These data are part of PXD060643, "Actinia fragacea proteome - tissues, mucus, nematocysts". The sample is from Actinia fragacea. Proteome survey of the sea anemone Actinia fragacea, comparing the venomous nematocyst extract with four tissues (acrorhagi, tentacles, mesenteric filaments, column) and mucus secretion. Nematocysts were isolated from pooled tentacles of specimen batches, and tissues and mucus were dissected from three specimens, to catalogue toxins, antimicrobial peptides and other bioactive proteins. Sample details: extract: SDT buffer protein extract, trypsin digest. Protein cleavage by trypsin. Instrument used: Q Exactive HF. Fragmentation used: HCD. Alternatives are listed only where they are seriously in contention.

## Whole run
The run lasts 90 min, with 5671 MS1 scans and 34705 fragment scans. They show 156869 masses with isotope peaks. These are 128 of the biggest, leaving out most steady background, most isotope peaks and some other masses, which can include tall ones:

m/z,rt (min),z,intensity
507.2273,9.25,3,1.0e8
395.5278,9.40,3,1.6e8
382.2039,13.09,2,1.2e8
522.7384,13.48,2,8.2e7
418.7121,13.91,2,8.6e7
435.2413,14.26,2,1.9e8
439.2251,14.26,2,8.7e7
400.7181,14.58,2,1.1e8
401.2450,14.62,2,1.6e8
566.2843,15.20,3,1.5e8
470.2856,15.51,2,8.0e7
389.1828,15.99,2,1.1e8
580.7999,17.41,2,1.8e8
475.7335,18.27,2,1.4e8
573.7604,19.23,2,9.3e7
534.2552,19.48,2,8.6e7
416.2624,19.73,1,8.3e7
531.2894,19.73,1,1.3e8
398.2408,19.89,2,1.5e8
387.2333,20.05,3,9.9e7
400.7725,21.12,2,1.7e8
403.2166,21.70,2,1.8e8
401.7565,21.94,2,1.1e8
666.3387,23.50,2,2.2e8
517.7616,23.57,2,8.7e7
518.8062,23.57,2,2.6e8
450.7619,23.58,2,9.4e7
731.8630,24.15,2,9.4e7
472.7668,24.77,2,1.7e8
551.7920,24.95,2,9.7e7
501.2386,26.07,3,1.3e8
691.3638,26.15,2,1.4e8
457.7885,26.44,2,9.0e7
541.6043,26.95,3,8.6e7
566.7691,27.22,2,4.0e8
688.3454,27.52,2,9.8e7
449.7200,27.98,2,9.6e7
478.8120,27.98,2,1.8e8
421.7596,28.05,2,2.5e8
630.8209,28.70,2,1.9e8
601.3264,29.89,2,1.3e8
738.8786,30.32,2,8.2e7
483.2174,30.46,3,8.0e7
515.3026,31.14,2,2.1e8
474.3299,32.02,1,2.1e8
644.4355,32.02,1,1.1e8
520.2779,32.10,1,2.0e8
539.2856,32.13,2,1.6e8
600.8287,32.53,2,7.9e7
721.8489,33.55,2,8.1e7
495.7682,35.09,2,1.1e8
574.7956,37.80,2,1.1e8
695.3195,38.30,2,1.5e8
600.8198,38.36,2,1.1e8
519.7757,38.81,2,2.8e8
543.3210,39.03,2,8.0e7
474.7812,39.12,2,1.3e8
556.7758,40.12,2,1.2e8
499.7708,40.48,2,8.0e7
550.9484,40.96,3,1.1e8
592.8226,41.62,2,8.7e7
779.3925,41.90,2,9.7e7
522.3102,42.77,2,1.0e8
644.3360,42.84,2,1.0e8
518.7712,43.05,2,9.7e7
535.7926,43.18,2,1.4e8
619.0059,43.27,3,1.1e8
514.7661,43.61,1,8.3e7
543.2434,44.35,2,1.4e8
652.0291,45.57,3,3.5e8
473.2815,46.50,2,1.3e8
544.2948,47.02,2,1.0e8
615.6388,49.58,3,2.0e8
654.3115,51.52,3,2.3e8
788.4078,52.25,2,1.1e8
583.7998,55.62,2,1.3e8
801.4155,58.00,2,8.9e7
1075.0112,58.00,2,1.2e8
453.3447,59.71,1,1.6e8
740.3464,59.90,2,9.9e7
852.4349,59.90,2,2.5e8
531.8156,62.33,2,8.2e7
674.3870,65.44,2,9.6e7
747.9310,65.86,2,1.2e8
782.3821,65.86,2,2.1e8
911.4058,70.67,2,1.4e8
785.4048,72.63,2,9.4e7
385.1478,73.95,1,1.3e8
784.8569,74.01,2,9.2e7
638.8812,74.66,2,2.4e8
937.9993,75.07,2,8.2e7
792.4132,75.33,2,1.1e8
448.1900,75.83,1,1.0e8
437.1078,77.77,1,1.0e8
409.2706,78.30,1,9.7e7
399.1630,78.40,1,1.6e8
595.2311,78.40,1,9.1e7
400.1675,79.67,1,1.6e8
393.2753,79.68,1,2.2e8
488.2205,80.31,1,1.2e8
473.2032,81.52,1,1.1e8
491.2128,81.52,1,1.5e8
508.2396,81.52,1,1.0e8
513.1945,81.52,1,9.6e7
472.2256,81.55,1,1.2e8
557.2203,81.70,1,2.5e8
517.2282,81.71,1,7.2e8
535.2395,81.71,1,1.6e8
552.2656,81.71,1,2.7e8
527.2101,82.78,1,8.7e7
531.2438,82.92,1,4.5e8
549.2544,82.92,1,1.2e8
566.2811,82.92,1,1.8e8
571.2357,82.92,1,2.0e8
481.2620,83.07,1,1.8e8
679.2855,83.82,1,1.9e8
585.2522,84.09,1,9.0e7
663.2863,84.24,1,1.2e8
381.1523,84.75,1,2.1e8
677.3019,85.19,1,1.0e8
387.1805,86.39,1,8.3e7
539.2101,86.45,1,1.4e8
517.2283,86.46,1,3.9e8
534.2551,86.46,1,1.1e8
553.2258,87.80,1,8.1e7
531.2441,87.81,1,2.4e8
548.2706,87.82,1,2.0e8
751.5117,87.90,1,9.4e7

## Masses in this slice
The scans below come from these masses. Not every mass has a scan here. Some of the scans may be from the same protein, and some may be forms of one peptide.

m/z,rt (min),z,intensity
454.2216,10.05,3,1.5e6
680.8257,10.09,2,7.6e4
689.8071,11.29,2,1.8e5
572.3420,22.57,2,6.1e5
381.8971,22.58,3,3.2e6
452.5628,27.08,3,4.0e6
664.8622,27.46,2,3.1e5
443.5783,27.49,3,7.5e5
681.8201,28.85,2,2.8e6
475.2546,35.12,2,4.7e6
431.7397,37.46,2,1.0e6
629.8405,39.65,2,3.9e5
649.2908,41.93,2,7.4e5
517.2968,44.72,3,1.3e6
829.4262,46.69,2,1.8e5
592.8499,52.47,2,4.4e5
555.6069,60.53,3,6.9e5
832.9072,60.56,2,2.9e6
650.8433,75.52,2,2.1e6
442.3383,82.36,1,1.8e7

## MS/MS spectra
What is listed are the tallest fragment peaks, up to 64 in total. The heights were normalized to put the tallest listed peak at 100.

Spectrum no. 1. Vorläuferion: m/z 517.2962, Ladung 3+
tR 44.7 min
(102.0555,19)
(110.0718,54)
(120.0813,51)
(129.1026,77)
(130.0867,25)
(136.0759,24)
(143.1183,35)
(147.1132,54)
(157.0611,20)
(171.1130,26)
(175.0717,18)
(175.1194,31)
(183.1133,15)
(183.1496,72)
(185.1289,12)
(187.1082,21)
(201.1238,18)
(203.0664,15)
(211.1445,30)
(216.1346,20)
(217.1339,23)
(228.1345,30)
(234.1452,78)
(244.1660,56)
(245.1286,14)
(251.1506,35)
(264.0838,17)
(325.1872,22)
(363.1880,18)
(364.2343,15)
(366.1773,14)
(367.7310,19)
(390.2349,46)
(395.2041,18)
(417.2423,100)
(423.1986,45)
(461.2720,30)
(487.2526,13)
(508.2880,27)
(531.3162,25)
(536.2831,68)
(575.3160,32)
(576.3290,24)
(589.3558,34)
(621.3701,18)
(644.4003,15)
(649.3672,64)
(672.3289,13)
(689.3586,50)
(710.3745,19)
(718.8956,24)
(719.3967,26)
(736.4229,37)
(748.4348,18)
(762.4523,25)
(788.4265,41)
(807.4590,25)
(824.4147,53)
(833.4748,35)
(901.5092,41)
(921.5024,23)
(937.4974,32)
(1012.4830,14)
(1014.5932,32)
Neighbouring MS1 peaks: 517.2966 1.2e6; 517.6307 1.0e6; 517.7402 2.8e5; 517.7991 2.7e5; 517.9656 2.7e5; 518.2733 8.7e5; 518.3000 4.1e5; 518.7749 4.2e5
Peptide call: LGDIHLLVNNAGVSK, probability 0.99
Fragment assignments:
234.1452  y2
129.1026  y1-H2O
536.2831  b5
649.3672  b6
147.1132  y1
110.0718  imm. H
689.3586  y7
390.2349  y4
423.1986  int GDIH
901.5092  y9
788.4265  y8
143.1183  a2
251.1506  int IH
575.3160  y6
1014.5932  y10
461.2720  y5
228.1345  int AGV
508.2880  a5
171.1130  b2
719.3967  y14++ M+1
130.0867  y1-NH3
762.4523  b7
576.3290  y11++
718.8956  y14++
325.1872  b6++
187.1082  y4-NH3++
216.1346  y2-H2O
621.3701  a6
364.2343  int IHL
366.1773  int DIH
672.3289  y7-NH3

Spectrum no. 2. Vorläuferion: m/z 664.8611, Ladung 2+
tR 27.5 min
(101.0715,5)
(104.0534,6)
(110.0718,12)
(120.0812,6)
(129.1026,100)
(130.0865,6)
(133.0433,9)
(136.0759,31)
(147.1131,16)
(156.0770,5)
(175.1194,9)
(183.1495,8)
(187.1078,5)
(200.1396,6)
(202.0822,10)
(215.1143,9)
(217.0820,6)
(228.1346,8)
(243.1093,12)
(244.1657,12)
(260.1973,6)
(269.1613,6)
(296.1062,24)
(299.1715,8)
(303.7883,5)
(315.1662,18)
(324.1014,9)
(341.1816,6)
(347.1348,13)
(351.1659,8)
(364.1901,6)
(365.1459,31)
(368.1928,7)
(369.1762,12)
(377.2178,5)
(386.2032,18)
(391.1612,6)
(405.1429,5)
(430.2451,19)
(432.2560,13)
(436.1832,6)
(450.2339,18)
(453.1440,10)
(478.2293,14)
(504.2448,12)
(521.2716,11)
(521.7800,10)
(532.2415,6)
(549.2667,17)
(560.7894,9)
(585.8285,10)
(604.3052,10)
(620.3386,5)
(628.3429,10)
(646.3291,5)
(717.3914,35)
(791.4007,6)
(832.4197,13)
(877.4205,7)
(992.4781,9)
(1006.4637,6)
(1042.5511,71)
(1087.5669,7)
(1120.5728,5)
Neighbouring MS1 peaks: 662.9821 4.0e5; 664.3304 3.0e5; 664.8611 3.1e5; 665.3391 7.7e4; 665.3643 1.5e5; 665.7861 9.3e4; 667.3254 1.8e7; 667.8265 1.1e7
Peptide call: GTKPLDLGN(+0.98)GVTR, probability 0.98
Fragment assignments:
1042.5511  y10
717.3914  y7
832.4197  y8
432.2560  y4
521.7800  y10++
585.8285  y11++
604.3052  y6
175.1194  y1
269.1613  b3-H2O

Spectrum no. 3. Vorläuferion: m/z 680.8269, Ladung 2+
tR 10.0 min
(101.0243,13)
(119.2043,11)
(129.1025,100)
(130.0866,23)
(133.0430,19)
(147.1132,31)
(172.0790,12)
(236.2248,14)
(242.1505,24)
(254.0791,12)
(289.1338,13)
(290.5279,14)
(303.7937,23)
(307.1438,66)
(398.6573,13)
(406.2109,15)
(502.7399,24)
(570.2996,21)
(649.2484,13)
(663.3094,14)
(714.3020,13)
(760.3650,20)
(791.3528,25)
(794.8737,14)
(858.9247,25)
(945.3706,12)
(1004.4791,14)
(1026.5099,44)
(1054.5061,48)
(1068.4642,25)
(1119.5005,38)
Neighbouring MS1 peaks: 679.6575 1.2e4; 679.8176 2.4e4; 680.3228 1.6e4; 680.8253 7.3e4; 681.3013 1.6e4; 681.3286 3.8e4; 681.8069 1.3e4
Peptide call: LQDGRPQC(+57.02)VC(+57.02)K, probability 0.99
Fragment assignments:
129.1025  y1-H2O
307.1438  y2
1054.5061  b9
1026.5099  a9
1119.5005  y9
147.1132  y1
791.3528  y6
242.1505  b2
502.7399  y8++
130.0866  y1-NH3
570.2996  b5
133.0430  imm. C(cam)
406.2109  y3
1004.4791  y8
289.1338  y2-H2O

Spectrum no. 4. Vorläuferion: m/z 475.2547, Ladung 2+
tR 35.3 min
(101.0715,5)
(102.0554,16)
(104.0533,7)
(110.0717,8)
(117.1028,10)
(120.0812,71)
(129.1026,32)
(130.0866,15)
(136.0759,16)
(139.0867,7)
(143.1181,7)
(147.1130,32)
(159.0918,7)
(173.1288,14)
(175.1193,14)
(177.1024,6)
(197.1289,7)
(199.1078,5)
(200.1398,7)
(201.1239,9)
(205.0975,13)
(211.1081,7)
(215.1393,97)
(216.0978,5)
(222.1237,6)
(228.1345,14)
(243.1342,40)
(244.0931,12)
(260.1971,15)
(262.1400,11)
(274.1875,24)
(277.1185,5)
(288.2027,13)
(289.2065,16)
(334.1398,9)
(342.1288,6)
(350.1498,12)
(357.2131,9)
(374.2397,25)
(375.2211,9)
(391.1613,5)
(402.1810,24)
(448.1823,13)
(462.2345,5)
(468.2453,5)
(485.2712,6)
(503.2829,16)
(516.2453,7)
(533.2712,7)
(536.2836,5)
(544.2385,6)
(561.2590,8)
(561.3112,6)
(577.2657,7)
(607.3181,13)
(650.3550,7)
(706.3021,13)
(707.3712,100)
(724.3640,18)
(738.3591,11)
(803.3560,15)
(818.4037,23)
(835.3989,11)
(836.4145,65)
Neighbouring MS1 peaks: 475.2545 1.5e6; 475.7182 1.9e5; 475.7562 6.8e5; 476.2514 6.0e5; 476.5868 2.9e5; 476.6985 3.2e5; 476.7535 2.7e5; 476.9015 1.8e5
Peptide call: IEGFENLK, probability 0.99
Fragment assignments:
707.3712  y6
215.1393  a2
120.0812  imm. F
836.4145  y7
243.1342  b2
147.1130  y1
129.1026  y1-H2O
374.2397  y3
818.4037  y7-H2O
102.0554  imm. E
503.2829  y4
260.1971  y2
130.0866  y1-NH3
228.1345  int NL
448.1823  int GFEN
205.0975  int GF
244.0931  int EN
334.1398  int EGF
357.2131  y3-NH3
650.3550  y5
200.1398  int NL-CO
177.1024  int GF-CO
485.2712  y4-H2O
391.1613  int FEN
277.1185  int FE
216.0978  int EN-CO

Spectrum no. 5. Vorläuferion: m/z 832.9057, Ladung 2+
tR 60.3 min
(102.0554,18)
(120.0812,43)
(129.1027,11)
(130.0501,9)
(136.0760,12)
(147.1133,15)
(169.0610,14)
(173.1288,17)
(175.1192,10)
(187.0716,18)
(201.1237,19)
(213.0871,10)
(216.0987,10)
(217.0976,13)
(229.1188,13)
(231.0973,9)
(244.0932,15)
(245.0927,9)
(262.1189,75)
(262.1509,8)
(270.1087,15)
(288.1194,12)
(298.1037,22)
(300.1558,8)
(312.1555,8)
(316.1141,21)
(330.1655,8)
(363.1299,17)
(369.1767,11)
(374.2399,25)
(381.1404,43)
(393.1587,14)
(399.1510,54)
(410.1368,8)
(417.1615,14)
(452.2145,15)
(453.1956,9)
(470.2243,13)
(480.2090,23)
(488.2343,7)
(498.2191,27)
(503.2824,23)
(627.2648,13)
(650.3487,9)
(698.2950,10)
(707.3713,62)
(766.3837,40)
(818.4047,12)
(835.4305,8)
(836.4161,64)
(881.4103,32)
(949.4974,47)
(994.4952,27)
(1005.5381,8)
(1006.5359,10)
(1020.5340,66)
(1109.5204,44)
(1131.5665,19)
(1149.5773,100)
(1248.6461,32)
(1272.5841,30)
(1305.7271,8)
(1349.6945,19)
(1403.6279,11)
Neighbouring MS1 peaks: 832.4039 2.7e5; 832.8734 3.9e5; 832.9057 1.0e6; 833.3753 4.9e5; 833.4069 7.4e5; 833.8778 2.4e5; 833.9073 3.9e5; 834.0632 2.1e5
Compared with scan 4, the neutral mass is about 715.30 Da heavier. Recurring here: that scan's y1, y3, y4, y5, y6 and y7.
Peptide call: EGETVEAIEGFENLK, probability 0.99
Fragment assignments:
1149.5773  y10
1020.5340  y9
836.4161  y7
707.3713  y6
399.1510  b4-H2O
949.4974  y8
120.0812  imm. F
1248.6461  y11
498.2191  b5-H2O
374.2399  y3
503.2824  y4
298.1037  b3-H2O
316.1141  b3
1131.5665  y10-H2O
1349.6945  y12
201.1237  int TV
102.0554  a1
187.0716  b2
173.1288  int TV-CO
244.0932  int EN
147.1133  y1
417.1615  b4
169.0610  b2-H2O
229.1188  int VE
627.2648  b6-H2O
288.1194  a3
818.4047  y7-H2O
129.1027  y1-H2O
216.0987  int EN-CO
698.2950  b7-H2O
213.0871  int ET-H2O
231.0973  int ET
650.3487  y5
312.1555  int ETV-H2O
330.1655  int ETV
300.1558  int VEA

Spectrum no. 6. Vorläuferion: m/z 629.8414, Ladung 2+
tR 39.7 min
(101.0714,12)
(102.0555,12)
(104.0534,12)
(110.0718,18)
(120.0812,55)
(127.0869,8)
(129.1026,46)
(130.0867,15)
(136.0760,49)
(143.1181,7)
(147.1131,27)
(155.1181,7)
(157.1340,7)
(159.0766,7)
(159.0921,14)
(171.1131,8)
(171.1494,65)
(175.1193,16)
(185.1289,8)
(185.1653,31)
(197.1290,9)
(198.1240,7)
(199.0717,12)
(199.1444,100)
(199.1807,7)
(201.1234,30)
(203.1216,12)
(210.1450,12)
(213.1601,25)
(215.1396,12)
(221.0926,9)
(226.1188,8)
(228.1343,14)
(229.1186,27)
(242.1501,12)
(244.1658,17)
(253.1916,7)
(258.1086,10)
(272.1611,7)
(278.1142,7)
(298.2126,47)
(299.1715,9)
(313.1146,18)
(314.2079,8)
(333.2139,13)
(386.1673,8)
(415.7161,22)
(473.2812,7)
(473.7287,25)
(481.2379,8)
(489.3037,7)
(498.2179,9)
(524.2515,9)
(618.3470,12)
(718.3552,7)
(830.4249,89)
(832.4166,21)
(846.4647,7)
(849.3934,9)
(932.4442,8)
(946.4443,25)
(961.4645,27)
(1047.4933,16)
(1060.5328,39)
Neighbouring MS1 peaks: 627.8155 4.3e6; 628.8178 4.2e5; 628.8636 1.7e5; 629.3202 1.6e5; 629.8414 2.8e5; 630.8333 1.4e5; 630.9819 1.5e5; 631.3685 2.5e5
Peptide call: VVVMPDEGVSVK, probability 0.99
Fragment assignments:
199.1444  b2
830.4249  y8
171.1494  a2
298.2126  b3
129.1026  y1-H2O
1060.5328  y10
961.4645  y9
147.1131  y1
415.7161  y8++
130.0867  y1-NH3
333.2139  y3
104.0534  imm. M
102.0555  imm. E
618.3470  y6
498.2179  int PDEGV
481.2379  y9++
489.3037  y5

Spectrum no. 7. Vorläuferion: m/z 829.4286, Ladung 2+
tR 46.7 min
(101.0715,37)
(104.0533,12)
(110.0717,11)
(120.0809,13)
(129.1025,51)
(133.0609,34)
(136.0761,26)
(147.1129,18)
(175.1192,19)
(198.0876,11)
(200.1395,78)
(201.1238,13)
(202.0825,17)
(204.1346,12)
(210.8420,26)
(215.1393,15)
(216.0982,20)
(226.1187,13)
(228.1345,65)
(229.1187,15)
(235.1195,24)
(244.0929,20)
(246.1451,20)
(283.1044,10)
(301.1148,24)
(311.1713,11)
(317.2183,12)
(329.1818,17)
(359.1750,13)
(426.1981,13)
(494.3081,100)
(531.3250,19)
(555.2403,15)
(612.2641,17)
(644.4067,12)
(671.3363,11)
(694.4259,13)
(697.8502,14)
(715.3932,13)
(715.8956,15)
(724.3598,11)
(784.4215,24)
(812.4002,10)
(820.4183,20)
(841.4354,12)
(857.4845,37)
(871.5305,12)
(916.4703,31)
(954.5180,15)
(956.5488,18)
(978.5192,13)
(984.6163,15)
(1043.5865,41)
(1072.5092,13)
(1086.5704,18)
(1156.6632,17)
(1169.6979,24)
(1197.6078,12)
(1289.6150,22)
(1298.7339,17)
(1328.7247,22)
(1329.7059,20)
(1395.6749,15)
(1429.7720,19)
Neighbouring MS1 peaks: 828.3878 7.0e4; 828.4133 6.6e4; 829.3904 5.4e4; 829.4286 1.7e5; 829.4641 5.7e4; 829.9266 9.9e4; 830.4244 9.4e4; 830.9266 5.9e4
Peptide call: SNQGDLSVYSIPHLK, probability 0.99
Fragment assignments:
494.3081  y4
129.1025  y1-H2O
1043.5865  y9
101.0715  imm. Q
857.4845  y7
136.0761  imm. Y
301.1148  int QGD
1328.7247  y12
820.4183  prec-H2O++
956.5488  y8
147.1129  y1
202.0825  b2
1156.6632  y10
694.4259  y6
110.0717  imm. H

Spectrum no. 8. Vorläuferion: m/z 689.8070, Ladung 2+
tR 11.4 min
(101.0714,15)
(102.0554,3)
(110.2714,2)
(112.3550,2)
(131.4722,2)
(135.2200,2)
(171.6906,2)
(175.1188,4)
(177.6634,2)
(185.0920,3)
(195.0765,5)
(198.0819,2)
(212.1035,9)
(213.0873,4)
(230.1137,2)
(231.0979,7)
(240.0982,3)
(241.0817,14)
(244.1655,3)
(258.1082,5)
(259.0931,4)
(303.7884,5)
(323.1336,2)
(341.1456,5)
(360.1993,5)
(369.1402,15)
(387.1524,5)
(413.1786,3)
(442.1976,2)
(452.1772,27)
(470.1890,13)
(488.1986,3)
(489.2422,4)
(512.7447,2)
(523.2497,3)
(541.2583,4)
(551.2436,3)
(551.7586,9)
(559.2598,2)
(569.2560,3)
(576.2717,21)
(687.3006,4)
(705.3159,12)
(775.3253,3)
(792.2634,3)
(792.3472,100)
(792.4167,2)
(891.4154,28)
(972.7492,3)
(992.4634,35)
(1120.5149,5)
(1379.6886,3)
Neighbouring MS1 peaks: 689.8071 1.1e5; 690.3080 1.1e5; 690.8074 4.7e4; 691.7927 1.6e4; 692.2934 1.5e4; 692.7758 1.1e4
Peptide call: EEQTVSESENAR, probability 0.99
Fragment assignments:
792.3472  y7
992.4634  y9
891.4154  y8
576.2717  y5
369.1402  b3-H2O
101.0714  imm. Q
241.0817  b2-H2O
470.1890  b4-H2O
705.3159  y6
212.1035  int QT-H2O
551.7586  y10-H2O++
231.0979  a2
1120.5149  y10
387.1524  b3
360.1993  y3
258.1082  int EQ
175.1188  y1
259.0931  b2
489.2422  y4
687.3006  y6-H2O
488.1986  b4
775.3253  y7-NH3
569.2560  b5-H2O
102.0554  a1
240.0982  int EQ-H2O
230.1137  int QT

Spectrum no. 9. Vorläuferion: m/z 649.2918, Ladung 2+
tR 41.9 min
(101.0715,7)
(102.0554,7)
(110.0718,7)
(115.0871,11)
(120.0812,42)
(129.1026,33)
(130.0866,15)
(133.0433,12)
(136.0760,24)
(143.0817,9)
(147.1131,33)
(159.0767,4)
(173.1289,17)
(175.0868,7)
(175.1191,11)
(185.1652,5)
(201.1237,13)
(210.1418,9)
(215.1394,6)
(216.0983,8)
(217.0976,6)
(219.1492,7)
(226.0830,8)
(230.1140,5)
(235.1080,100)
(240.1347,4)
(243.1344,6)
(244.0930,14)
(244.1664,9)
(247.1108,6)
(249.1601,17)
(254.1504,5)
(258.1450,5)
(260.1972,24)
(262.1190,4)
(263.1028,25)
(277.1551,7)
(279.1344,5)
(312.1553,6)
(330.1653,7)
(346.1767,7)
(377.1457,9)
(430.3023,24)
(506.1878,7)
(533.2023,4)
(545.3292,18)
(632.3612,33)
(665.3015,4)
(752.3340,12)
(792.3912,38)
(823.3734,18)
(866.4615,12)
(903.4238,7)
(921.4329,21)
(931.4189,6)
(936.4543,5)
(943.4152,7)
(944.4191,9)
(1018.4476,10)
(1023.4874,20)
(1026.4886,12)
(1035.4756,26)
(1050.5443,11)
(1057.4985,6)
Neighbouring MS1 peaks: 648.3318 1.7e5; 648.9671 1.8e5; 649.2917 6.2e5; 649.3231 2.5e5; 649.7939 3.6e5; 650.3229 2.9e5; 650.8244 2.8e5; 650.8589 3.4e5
Peptide call: DFNEC(+57.02)SN(+0.98)GILK, probability 0.99
Fragment assignments:
235.1080  a2
120.0812  imm. F
792.3912  y7
147.1131  y1
632.3612  y6
129.1026  y1-H2O
1035.4756  y9
263.1028  b2
430.3023  y4
260.1972  y2
921.4329  y8
545.3292  y5
130.0866  y1-NH3
244.0930  int NE
133.0433  imm. C(cam)
1018.4476  y9-NH3
377.1457  b3
216.0983  int NE-CO
226.0830  int NE-H2O
506.1878  b4
903.4238  y8-H2O
102.0554  imm. E
262.1190  int FN

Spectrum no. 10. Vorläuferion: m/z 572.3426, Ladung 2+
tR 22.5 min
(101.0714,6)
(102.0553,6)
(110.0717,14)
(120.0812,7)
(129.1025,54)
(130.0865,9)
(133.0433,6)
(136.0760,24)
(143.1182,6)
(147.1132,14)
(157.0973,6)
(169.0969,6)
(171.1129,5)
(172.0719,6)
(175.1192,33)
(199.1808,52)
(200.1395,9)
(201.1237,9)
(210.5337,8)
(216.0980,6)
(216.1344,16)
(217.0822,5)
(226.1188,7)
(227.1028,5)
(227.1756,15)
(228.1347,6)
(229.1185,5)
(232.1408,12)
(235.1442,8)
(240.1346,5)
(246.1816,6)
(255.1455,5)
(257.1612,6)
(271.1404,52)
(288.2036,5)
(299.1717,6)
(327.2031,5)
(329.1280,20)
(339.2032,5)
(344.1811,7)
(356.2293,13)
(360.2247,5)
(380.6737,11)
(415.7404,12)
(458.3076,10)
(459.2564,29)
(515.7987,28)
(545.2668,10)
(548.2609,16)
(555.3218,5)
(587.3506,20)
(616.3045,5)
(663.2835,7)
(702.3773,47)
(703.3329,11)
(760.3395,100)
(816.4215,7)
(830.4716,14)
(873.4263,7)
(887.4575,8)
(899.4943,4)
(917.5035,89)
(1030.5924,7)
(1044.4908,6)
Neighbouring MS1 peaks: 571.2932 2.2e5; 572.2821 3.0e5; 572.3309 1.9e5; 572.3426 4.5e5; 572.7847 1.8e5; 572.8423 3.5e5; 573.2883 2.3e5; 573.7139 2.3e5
Peptide call: ILSKDEAVLR, probability 0.99
Fragment assignments:
917.5035  y8
199.1808  a2
702.3773  y6
175.1192  y1
459.2564  y8++
515.7987  y9++
587.3506  y5
227.1756  b2
830.4716  y7
415.7404  y7++
458.3076  y4
1030.5924  y9
102.0553  imm. E
288.2036  y2
899.4943  y8-H2O

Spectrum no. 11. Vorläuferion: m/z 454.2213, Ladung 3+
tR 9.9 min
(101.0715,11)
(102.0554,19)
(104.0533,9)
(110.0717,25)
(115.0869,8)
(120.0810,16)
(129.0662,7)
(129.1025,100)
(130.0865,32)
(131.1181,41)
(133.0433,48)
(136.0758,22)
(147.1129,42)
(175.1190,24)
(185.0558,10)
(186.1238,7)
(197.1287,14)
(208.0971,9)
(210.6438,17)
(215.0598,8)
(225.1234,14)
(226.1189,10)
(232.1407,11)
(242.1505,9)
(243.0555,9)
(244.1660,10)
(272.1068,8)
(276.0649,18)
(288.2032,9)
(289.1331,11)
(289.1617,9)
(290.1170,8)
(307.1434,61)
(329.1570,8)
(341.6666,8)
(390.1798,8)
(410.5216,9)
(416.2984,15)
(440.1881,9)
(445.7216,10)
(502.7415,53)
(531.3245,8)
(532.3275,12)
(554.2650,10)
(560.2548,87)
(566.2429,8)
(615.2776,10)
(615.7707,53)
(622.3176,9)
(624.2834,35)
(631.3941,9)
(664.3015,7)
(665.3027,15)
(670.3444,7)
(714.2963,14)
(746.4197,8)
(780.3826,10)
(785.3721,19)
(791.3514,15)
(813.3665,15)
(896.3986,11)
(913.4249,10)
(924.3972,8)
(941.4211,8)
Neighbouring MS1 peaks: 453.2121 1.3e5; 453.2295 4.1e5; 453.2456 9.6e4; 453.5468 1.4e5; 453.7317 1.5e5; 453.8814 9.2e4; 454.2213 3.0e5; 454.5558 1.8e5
The same neutral mass as scan 3, in a different charge state and at about the same time. The peaks in common include scan 3's b2, y1, y2, y6 and y8++.
Peptide call: LQDGRPQC(+57.02)VC(+57.02)K, probability 0.99
Fragment assignments:
129.1025  y1-H2O
560.2548  y9++
307.1434  y2
502.7415  y8++
615.7707  y10-NH3++
133.0433  imm. C(cam)
147.1129  y1
624.2834  y10++
130.0865  y1-NH3
791.3514  y6
225.1234  b2-NH3
289.1331  y2-H2O
101.0715  imm. Q
615.2776  y10-H2O++
242.1505  b2
566.2429  y4
290.1170  y2-NH3
329.1570  int DGR

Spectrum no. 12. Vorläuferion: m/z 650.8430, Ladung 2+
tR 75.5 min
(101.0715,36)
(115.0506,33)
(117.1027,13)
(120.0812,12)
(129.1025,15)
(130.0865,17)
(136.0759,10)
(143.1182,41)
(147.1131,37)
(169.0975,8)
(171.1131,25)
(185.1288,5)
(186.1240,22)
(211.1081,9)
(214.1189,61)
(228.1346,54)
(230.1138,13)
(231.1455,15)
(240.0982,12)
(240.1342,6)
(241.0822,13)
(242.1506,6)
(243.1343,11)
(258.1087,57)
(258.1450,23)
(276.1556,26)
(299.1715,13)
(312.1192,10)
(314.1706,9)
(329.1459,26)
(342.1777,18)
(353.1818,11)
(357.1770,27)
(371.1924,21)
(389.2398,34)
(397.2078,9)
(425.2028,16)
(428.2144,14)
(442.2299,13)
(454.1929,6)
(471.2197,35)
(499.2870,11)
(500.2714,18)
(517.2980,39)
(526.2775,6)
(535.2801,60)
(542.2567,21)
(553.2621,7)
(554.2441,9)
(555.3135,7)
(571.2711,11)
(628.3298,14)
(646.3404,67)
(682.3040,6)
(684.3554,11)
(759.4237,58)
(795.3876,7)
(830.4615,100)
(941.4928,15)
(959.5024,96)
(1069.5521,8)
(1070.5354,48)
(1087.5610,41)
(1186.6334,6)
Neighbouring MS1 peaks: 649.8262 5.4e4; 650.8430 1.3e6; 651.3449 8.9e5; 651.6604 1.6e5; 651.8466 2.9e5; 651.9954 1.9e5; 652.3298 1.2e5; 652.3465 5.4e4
Peptide call: (+43.01)-AVQEALEQLEK, probability 0.90
Fragment assignments:
830.4615  y7
959.5024  y8
646.3404  y5
214.1189  b2
535.2801  y9-H2O++
759.4237  y6
258.1087  int QE
228.1346  int VQ
1070.5354  y9-NH3
1087.5610  y9
517.2980  y4
147.1131  y1
101.0715  imm. Q
471.2197  b4
389.2398  y3
115.0506  b1
357.1770  int VQE
276.1556  y2
329.1459  int QEA
258.1450  y2-H2O
186.1240  a2
371.1924  int LEQ
542.2567  b5
500.2714  y4-NH3
342.1777  b3
130.0865  y1-NH3
129.1025  y1-H2O
941.4928  y8-H2O
428.2144  int VQEA
628.3298  y5-H2O
442.2299  int QEAL
230.1138  int QE-CO
240.0982  int QE-H2O
353.1818  int LEQ-H2O
499.2870  y4-H2O
243.1343  int LE
314.1706  int EAL
1069.5521  y9-H2O
242.1506  int QL
454.1929  b4-NH3
1186.6334  y10
185.1288  int AL

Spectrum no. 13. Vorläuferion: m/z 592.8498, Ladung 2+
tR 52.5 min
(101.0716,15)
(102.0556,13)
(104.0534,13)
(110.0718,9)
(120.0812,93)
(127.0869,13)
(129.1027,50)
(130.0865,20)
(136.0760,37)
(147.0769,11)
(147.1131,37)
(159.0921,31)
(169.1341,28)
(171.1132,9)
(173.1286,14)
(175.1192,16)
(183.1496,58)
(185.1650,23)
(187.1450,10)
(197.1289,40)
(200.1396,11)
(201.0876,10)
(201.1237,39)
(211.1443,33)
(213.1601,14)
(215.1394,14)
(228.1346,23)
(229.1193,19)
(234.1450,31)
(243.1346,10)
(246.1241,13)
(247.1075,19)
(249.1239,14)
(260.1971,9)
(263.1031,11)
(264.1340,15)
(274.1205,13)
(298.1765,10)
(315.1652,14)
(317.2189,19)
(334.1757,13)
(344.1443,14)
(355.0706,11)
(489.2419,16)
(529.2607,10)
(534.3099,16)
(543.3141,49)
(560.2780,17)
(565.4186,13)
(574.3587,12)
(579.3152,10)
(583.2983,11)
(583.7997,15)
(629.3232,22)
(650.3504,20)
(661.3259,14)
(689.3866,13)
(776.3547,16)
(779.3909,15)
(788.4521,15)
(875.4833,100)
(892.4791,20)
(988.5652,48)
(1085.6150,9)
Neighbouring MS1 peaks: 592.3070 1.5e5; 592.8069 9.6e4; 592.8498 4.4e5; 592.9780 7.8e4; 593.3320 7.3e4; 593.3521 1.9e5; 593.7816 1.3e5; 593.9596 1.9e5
Peptide call: VPLSVDNLISK, probability 0.99
Fragment assignments:
875.4833  y8
129.1027  y1-H2O
543.3141  y10++
988.5652  y9
197.1289  b2
147.1131  y1
234.1450  y2
169.1341  a2
130.0865  y1-NH3
534.3099  y10-H2O++
788.4521  y7
689.3866  y6
574.3587  y5
298.1765  int PLS
1085.6150  y10

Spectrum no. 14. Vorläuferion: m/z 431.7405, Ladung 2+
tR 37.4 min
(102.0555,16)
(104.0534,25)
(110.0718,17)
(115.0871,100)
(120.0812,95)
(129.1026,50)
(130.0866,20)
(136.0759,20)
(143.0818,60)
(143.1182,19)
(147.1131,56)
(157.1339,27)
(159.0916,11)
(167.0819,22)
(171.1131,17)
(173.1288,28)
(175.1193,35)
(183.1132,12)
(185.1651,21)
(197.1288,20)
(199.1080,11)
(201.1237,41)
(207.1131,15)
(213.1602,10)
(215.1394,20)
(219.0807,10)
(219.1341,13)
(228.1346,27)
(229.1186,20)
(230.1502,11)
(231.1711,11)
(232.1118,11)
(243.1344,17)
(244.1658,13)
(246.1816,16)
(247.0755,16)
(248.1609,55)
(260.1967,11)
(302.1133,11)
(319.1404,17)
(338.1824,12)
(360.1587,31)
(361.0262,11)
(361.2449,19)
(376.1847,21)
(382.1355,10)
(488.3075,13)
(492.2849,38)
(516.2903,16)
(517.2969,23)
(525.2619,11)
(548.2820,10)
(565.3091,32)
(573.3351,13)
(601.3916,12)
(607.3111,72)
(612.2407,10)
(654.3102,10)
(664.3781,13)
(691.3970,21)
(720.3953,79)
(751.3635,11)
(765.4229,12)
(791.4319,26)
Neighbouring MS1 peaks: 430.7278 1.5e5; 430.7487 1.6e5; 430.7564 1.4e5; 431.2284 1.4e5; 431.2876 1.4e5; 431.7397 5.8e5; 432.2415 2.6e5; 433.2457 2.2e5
Peptide call: AALDMLTK, probability 0.99
Fragment assignments:
115.0871  a2
720.3953  y6
607.3111  y5
143.0818  b2
147.1131  y1
248.1609  y2
129.1026  y1-H2O
492.2849  y4
360.1587  int LDM
791.4319  y7
104.0534  imm. M
130.0866  y1-NH3
361.2449  y3
230.1502  y2-H2O

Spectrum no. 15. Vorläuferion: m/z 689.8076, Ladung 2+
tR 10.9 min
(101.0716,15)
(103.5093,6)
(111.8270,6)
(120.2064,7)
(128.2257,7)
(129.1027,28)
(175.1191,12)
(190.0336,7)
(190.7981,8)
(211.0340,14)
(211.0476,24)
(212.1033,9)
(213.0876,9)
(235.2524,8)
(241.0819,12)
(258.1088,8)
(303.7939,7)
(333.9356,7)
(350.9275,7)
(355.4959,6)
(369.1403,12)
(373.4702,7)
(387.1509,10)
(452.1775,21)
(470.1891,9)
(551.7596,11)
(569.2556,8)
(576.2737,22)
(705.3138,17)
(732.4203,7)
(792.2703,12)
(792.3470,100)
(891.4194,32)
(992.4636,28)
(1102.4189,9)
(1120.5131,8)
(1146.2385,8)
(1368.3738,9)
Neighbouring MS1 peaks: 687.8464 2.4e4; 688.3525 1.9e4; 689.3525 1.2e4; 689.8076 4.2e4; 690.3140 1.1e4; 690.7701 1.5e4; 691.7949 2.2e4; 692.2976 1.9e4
Same precursor as scan 8. Shared peaks include that scan's b3, y1, y5, y6, y7, y8, y9 and y10.
Peptide call: EEQTVSESENAR, probability 0.99
Fragment assignments:
792.3470  y7
891.4194  y8
992.4636  y9
576.2737  y5
705.3138  y6
101.0716  imm. Q
241.0819  b2-H2O
369.1403  b3-H2O
175.1191  y1
551.7596  y10-H2O++
387.1509  b3
470.1891  b4-H2O
1120.5131  y10
258.1088  int EQ
569.2556  b5-H2O

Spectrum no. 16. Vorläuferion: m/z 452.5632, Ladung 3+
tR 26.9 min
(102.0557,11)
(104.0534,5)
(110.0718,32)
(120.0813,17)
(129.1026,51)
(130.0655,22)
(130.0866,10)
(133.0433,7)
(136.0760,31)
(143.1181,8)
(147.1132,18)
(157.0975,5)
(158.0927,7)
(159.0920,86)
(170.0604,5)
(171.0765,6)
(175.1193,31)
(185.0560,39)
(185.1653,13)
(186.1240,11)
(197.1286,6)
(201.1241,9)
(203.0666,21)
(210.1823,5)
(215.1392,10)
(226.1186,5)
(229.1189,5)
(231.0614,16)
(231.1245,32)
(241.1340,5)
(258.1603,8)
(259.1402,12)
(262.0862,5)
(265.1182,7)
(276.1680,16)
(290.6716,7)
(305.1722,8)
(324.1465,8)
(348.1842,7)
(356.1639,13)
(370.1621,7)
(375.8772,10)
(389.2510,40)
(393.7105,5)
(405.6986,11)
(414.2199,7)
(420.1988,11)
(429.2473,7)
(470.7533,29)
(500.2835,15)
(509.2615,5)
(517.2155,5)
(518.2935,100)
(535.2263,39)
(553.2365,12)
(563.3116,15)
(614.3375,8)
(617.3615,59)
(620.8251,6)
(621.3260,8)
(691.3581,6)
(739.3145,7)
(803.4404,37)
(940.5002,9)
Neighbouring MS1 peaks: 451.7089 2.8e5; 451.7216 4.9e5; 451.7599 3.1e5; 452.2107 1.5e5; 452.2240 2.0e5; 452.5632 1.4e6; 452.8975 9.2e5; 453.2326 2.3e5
Peptide call: DDGKHWVELTR, probability 0.99
Fragment assignments:
518.2935  y4
159.0920  imm. W
617.3615  y5
389.2510  y3
535.2263  b5-H2O
803.4404  y6
110.0718  imm. H
175.1193  y1
470.7533  y7++
203.0666  a2
276.1680  y2
231.0614  b2
563.3116  y9++
500.2835  y4-H2O
553.2365  b5
259.1402  y2-NH3
186.1240  y3-H2O++
102.0557  imm. E
375.8772  y9+++
215.1392  int LT
940.5002  y7
201.1241  int VE-CO
324.1465  int HW
621.3260  y10++ M+1
739.3145  b6
370.1621  b6++
158.0927  y1-NH3
414.2199  y10+++
620.8251  y10++
197.1286  int LT-H2O
229.1189  int VE
393.7105  y6-NH3++
509.2615  int GKHW

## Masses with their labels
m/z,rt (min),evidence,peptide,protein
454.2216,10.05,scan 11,LQDGRPQC(+57.02)VC(+57.02)K,Uncharacterized protein LOC116306668 (A0A6P8IYL8)
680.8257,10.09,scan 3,LQDGRPQC(+57.02)VC(+57.02)K,Uncharacterized protein LOC116306668 (A0A6P8IYL8)
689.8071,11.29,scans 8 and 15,EEQTVSESENAR,Lethal(2) giant larvae protein homolog 1-like isoform X1 (A0A6P8I5D4)
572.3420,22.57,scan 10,ILSKDEAVLR,Fumarylacetoacetase (A0A6P8HUT2)
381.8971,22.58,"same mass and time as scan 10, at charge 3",ILSKDEAVLR,Fumarylacetoacetase (A0A6P8HUT2)
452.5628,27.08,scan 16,DDGKHWVELTR,Uncharacterized protein LOC116300735 (A0A6P8IFK0)
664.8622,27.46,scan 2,GTKPLDLGN(+0.98)GVTR,Fumarylacetoacetase (A0A6P8HUT2)
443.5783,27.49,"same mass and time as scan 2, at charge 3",GTKPLDLGN(+0.98)GVTR,Fumarylacetoacetase (A0A6P8HUT2)
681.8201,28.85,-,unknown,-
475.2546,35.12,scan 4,IEGFENLK,Lethal(2) giant larvae protein homolog 1-like isoform X1 (A0A6P8I5D4)
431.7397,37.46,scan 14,AALDMLTK,D-erythrulose reductase-like (A0A6P8J5K9)
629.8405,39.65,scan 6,VVVMPDEGVSVK,Lethal(2) giant larvae protein homolog 1-like isoform X1 (A0A6P8I5D4)
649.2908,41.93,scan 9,DFNEC(+57.02)SN(+0.98)GILK,Uncharacterized protein LOC116306668 (A0A6P8IYL8)
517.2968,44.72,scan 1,LGDIHLLVNNAGVSK,D-erythrulose reductase-like (A0A6P8J5K9)
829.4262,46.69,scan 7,SNQGDLSVYSIPHLK,Lethal(2) giant larvae protein homolog 1-like isoform X1 (A0A6P8I5D4)
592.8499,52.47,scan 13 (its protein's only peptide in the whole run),VPLSVDNLISK,Uncharacterized protein LOC116289321 (A0A6P8HHI5) (rests on one peptide)
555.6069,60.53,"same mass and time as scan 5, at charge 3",EGETVEAIEGFENLK,Lethal(2) giant larvae protein homolog 1-like isoform X1 (A0A6P8I5D4)
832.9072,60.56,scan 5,EGETVEAIEGFENLK,Lethal(2) giant larvae protein homolog 1-like isoform X1 (A0A6P8I5D4)
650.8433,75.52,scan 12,(+43.01)-AVQEALEQLEK,Uncharacterized protein LOC116300735 (A0A6P8IFK0)
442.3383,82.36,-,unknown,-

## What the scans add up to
- Scans 1 and 14: 2 peptides of D-erythrulose reductase-like (LOC116308642, A0A6P8J5K9, Actinia tenebrosa). These scans cover residues 74-88 and 154-161 of its 244 residues.
- Scans 2 and 10: 2 peptides of Fumarylacetoacetase (LOC116295459, A0A6P8HUT2, Actinia tenebrosa). These scans cover residues 88-97 and 369-381 of its 418 residues.
- Scans 3, 9 and 11: 2 peptides of Uncharacterized protein LOC116306668 (LOC116306668, A0A6P8IYL8, Actinia tenebrosa). These scans cover residues 1827-1837 and 2613-2623 of its 3070 residues.
- Scans 4, 5, 6, 7, 8 and 15: 5 peptides of Lethal(2) giant larvae protein homolog 1-like isoform X1 (LOC116296285, A0A6P8I5D4, Actinia tenebrosa). These scans cover residues 854-868, 1039-1050, 1084-1095 and 1122-1136 of its 1192 residues.
- Scans 12 and 16: 2 peptides of Uncharacterized protein LOC116300735 (LOC116300735, A0A6P8IFK0, Actinia tenebrosa). These scans cover residues 14-24 and 101-111 of its 284 residues.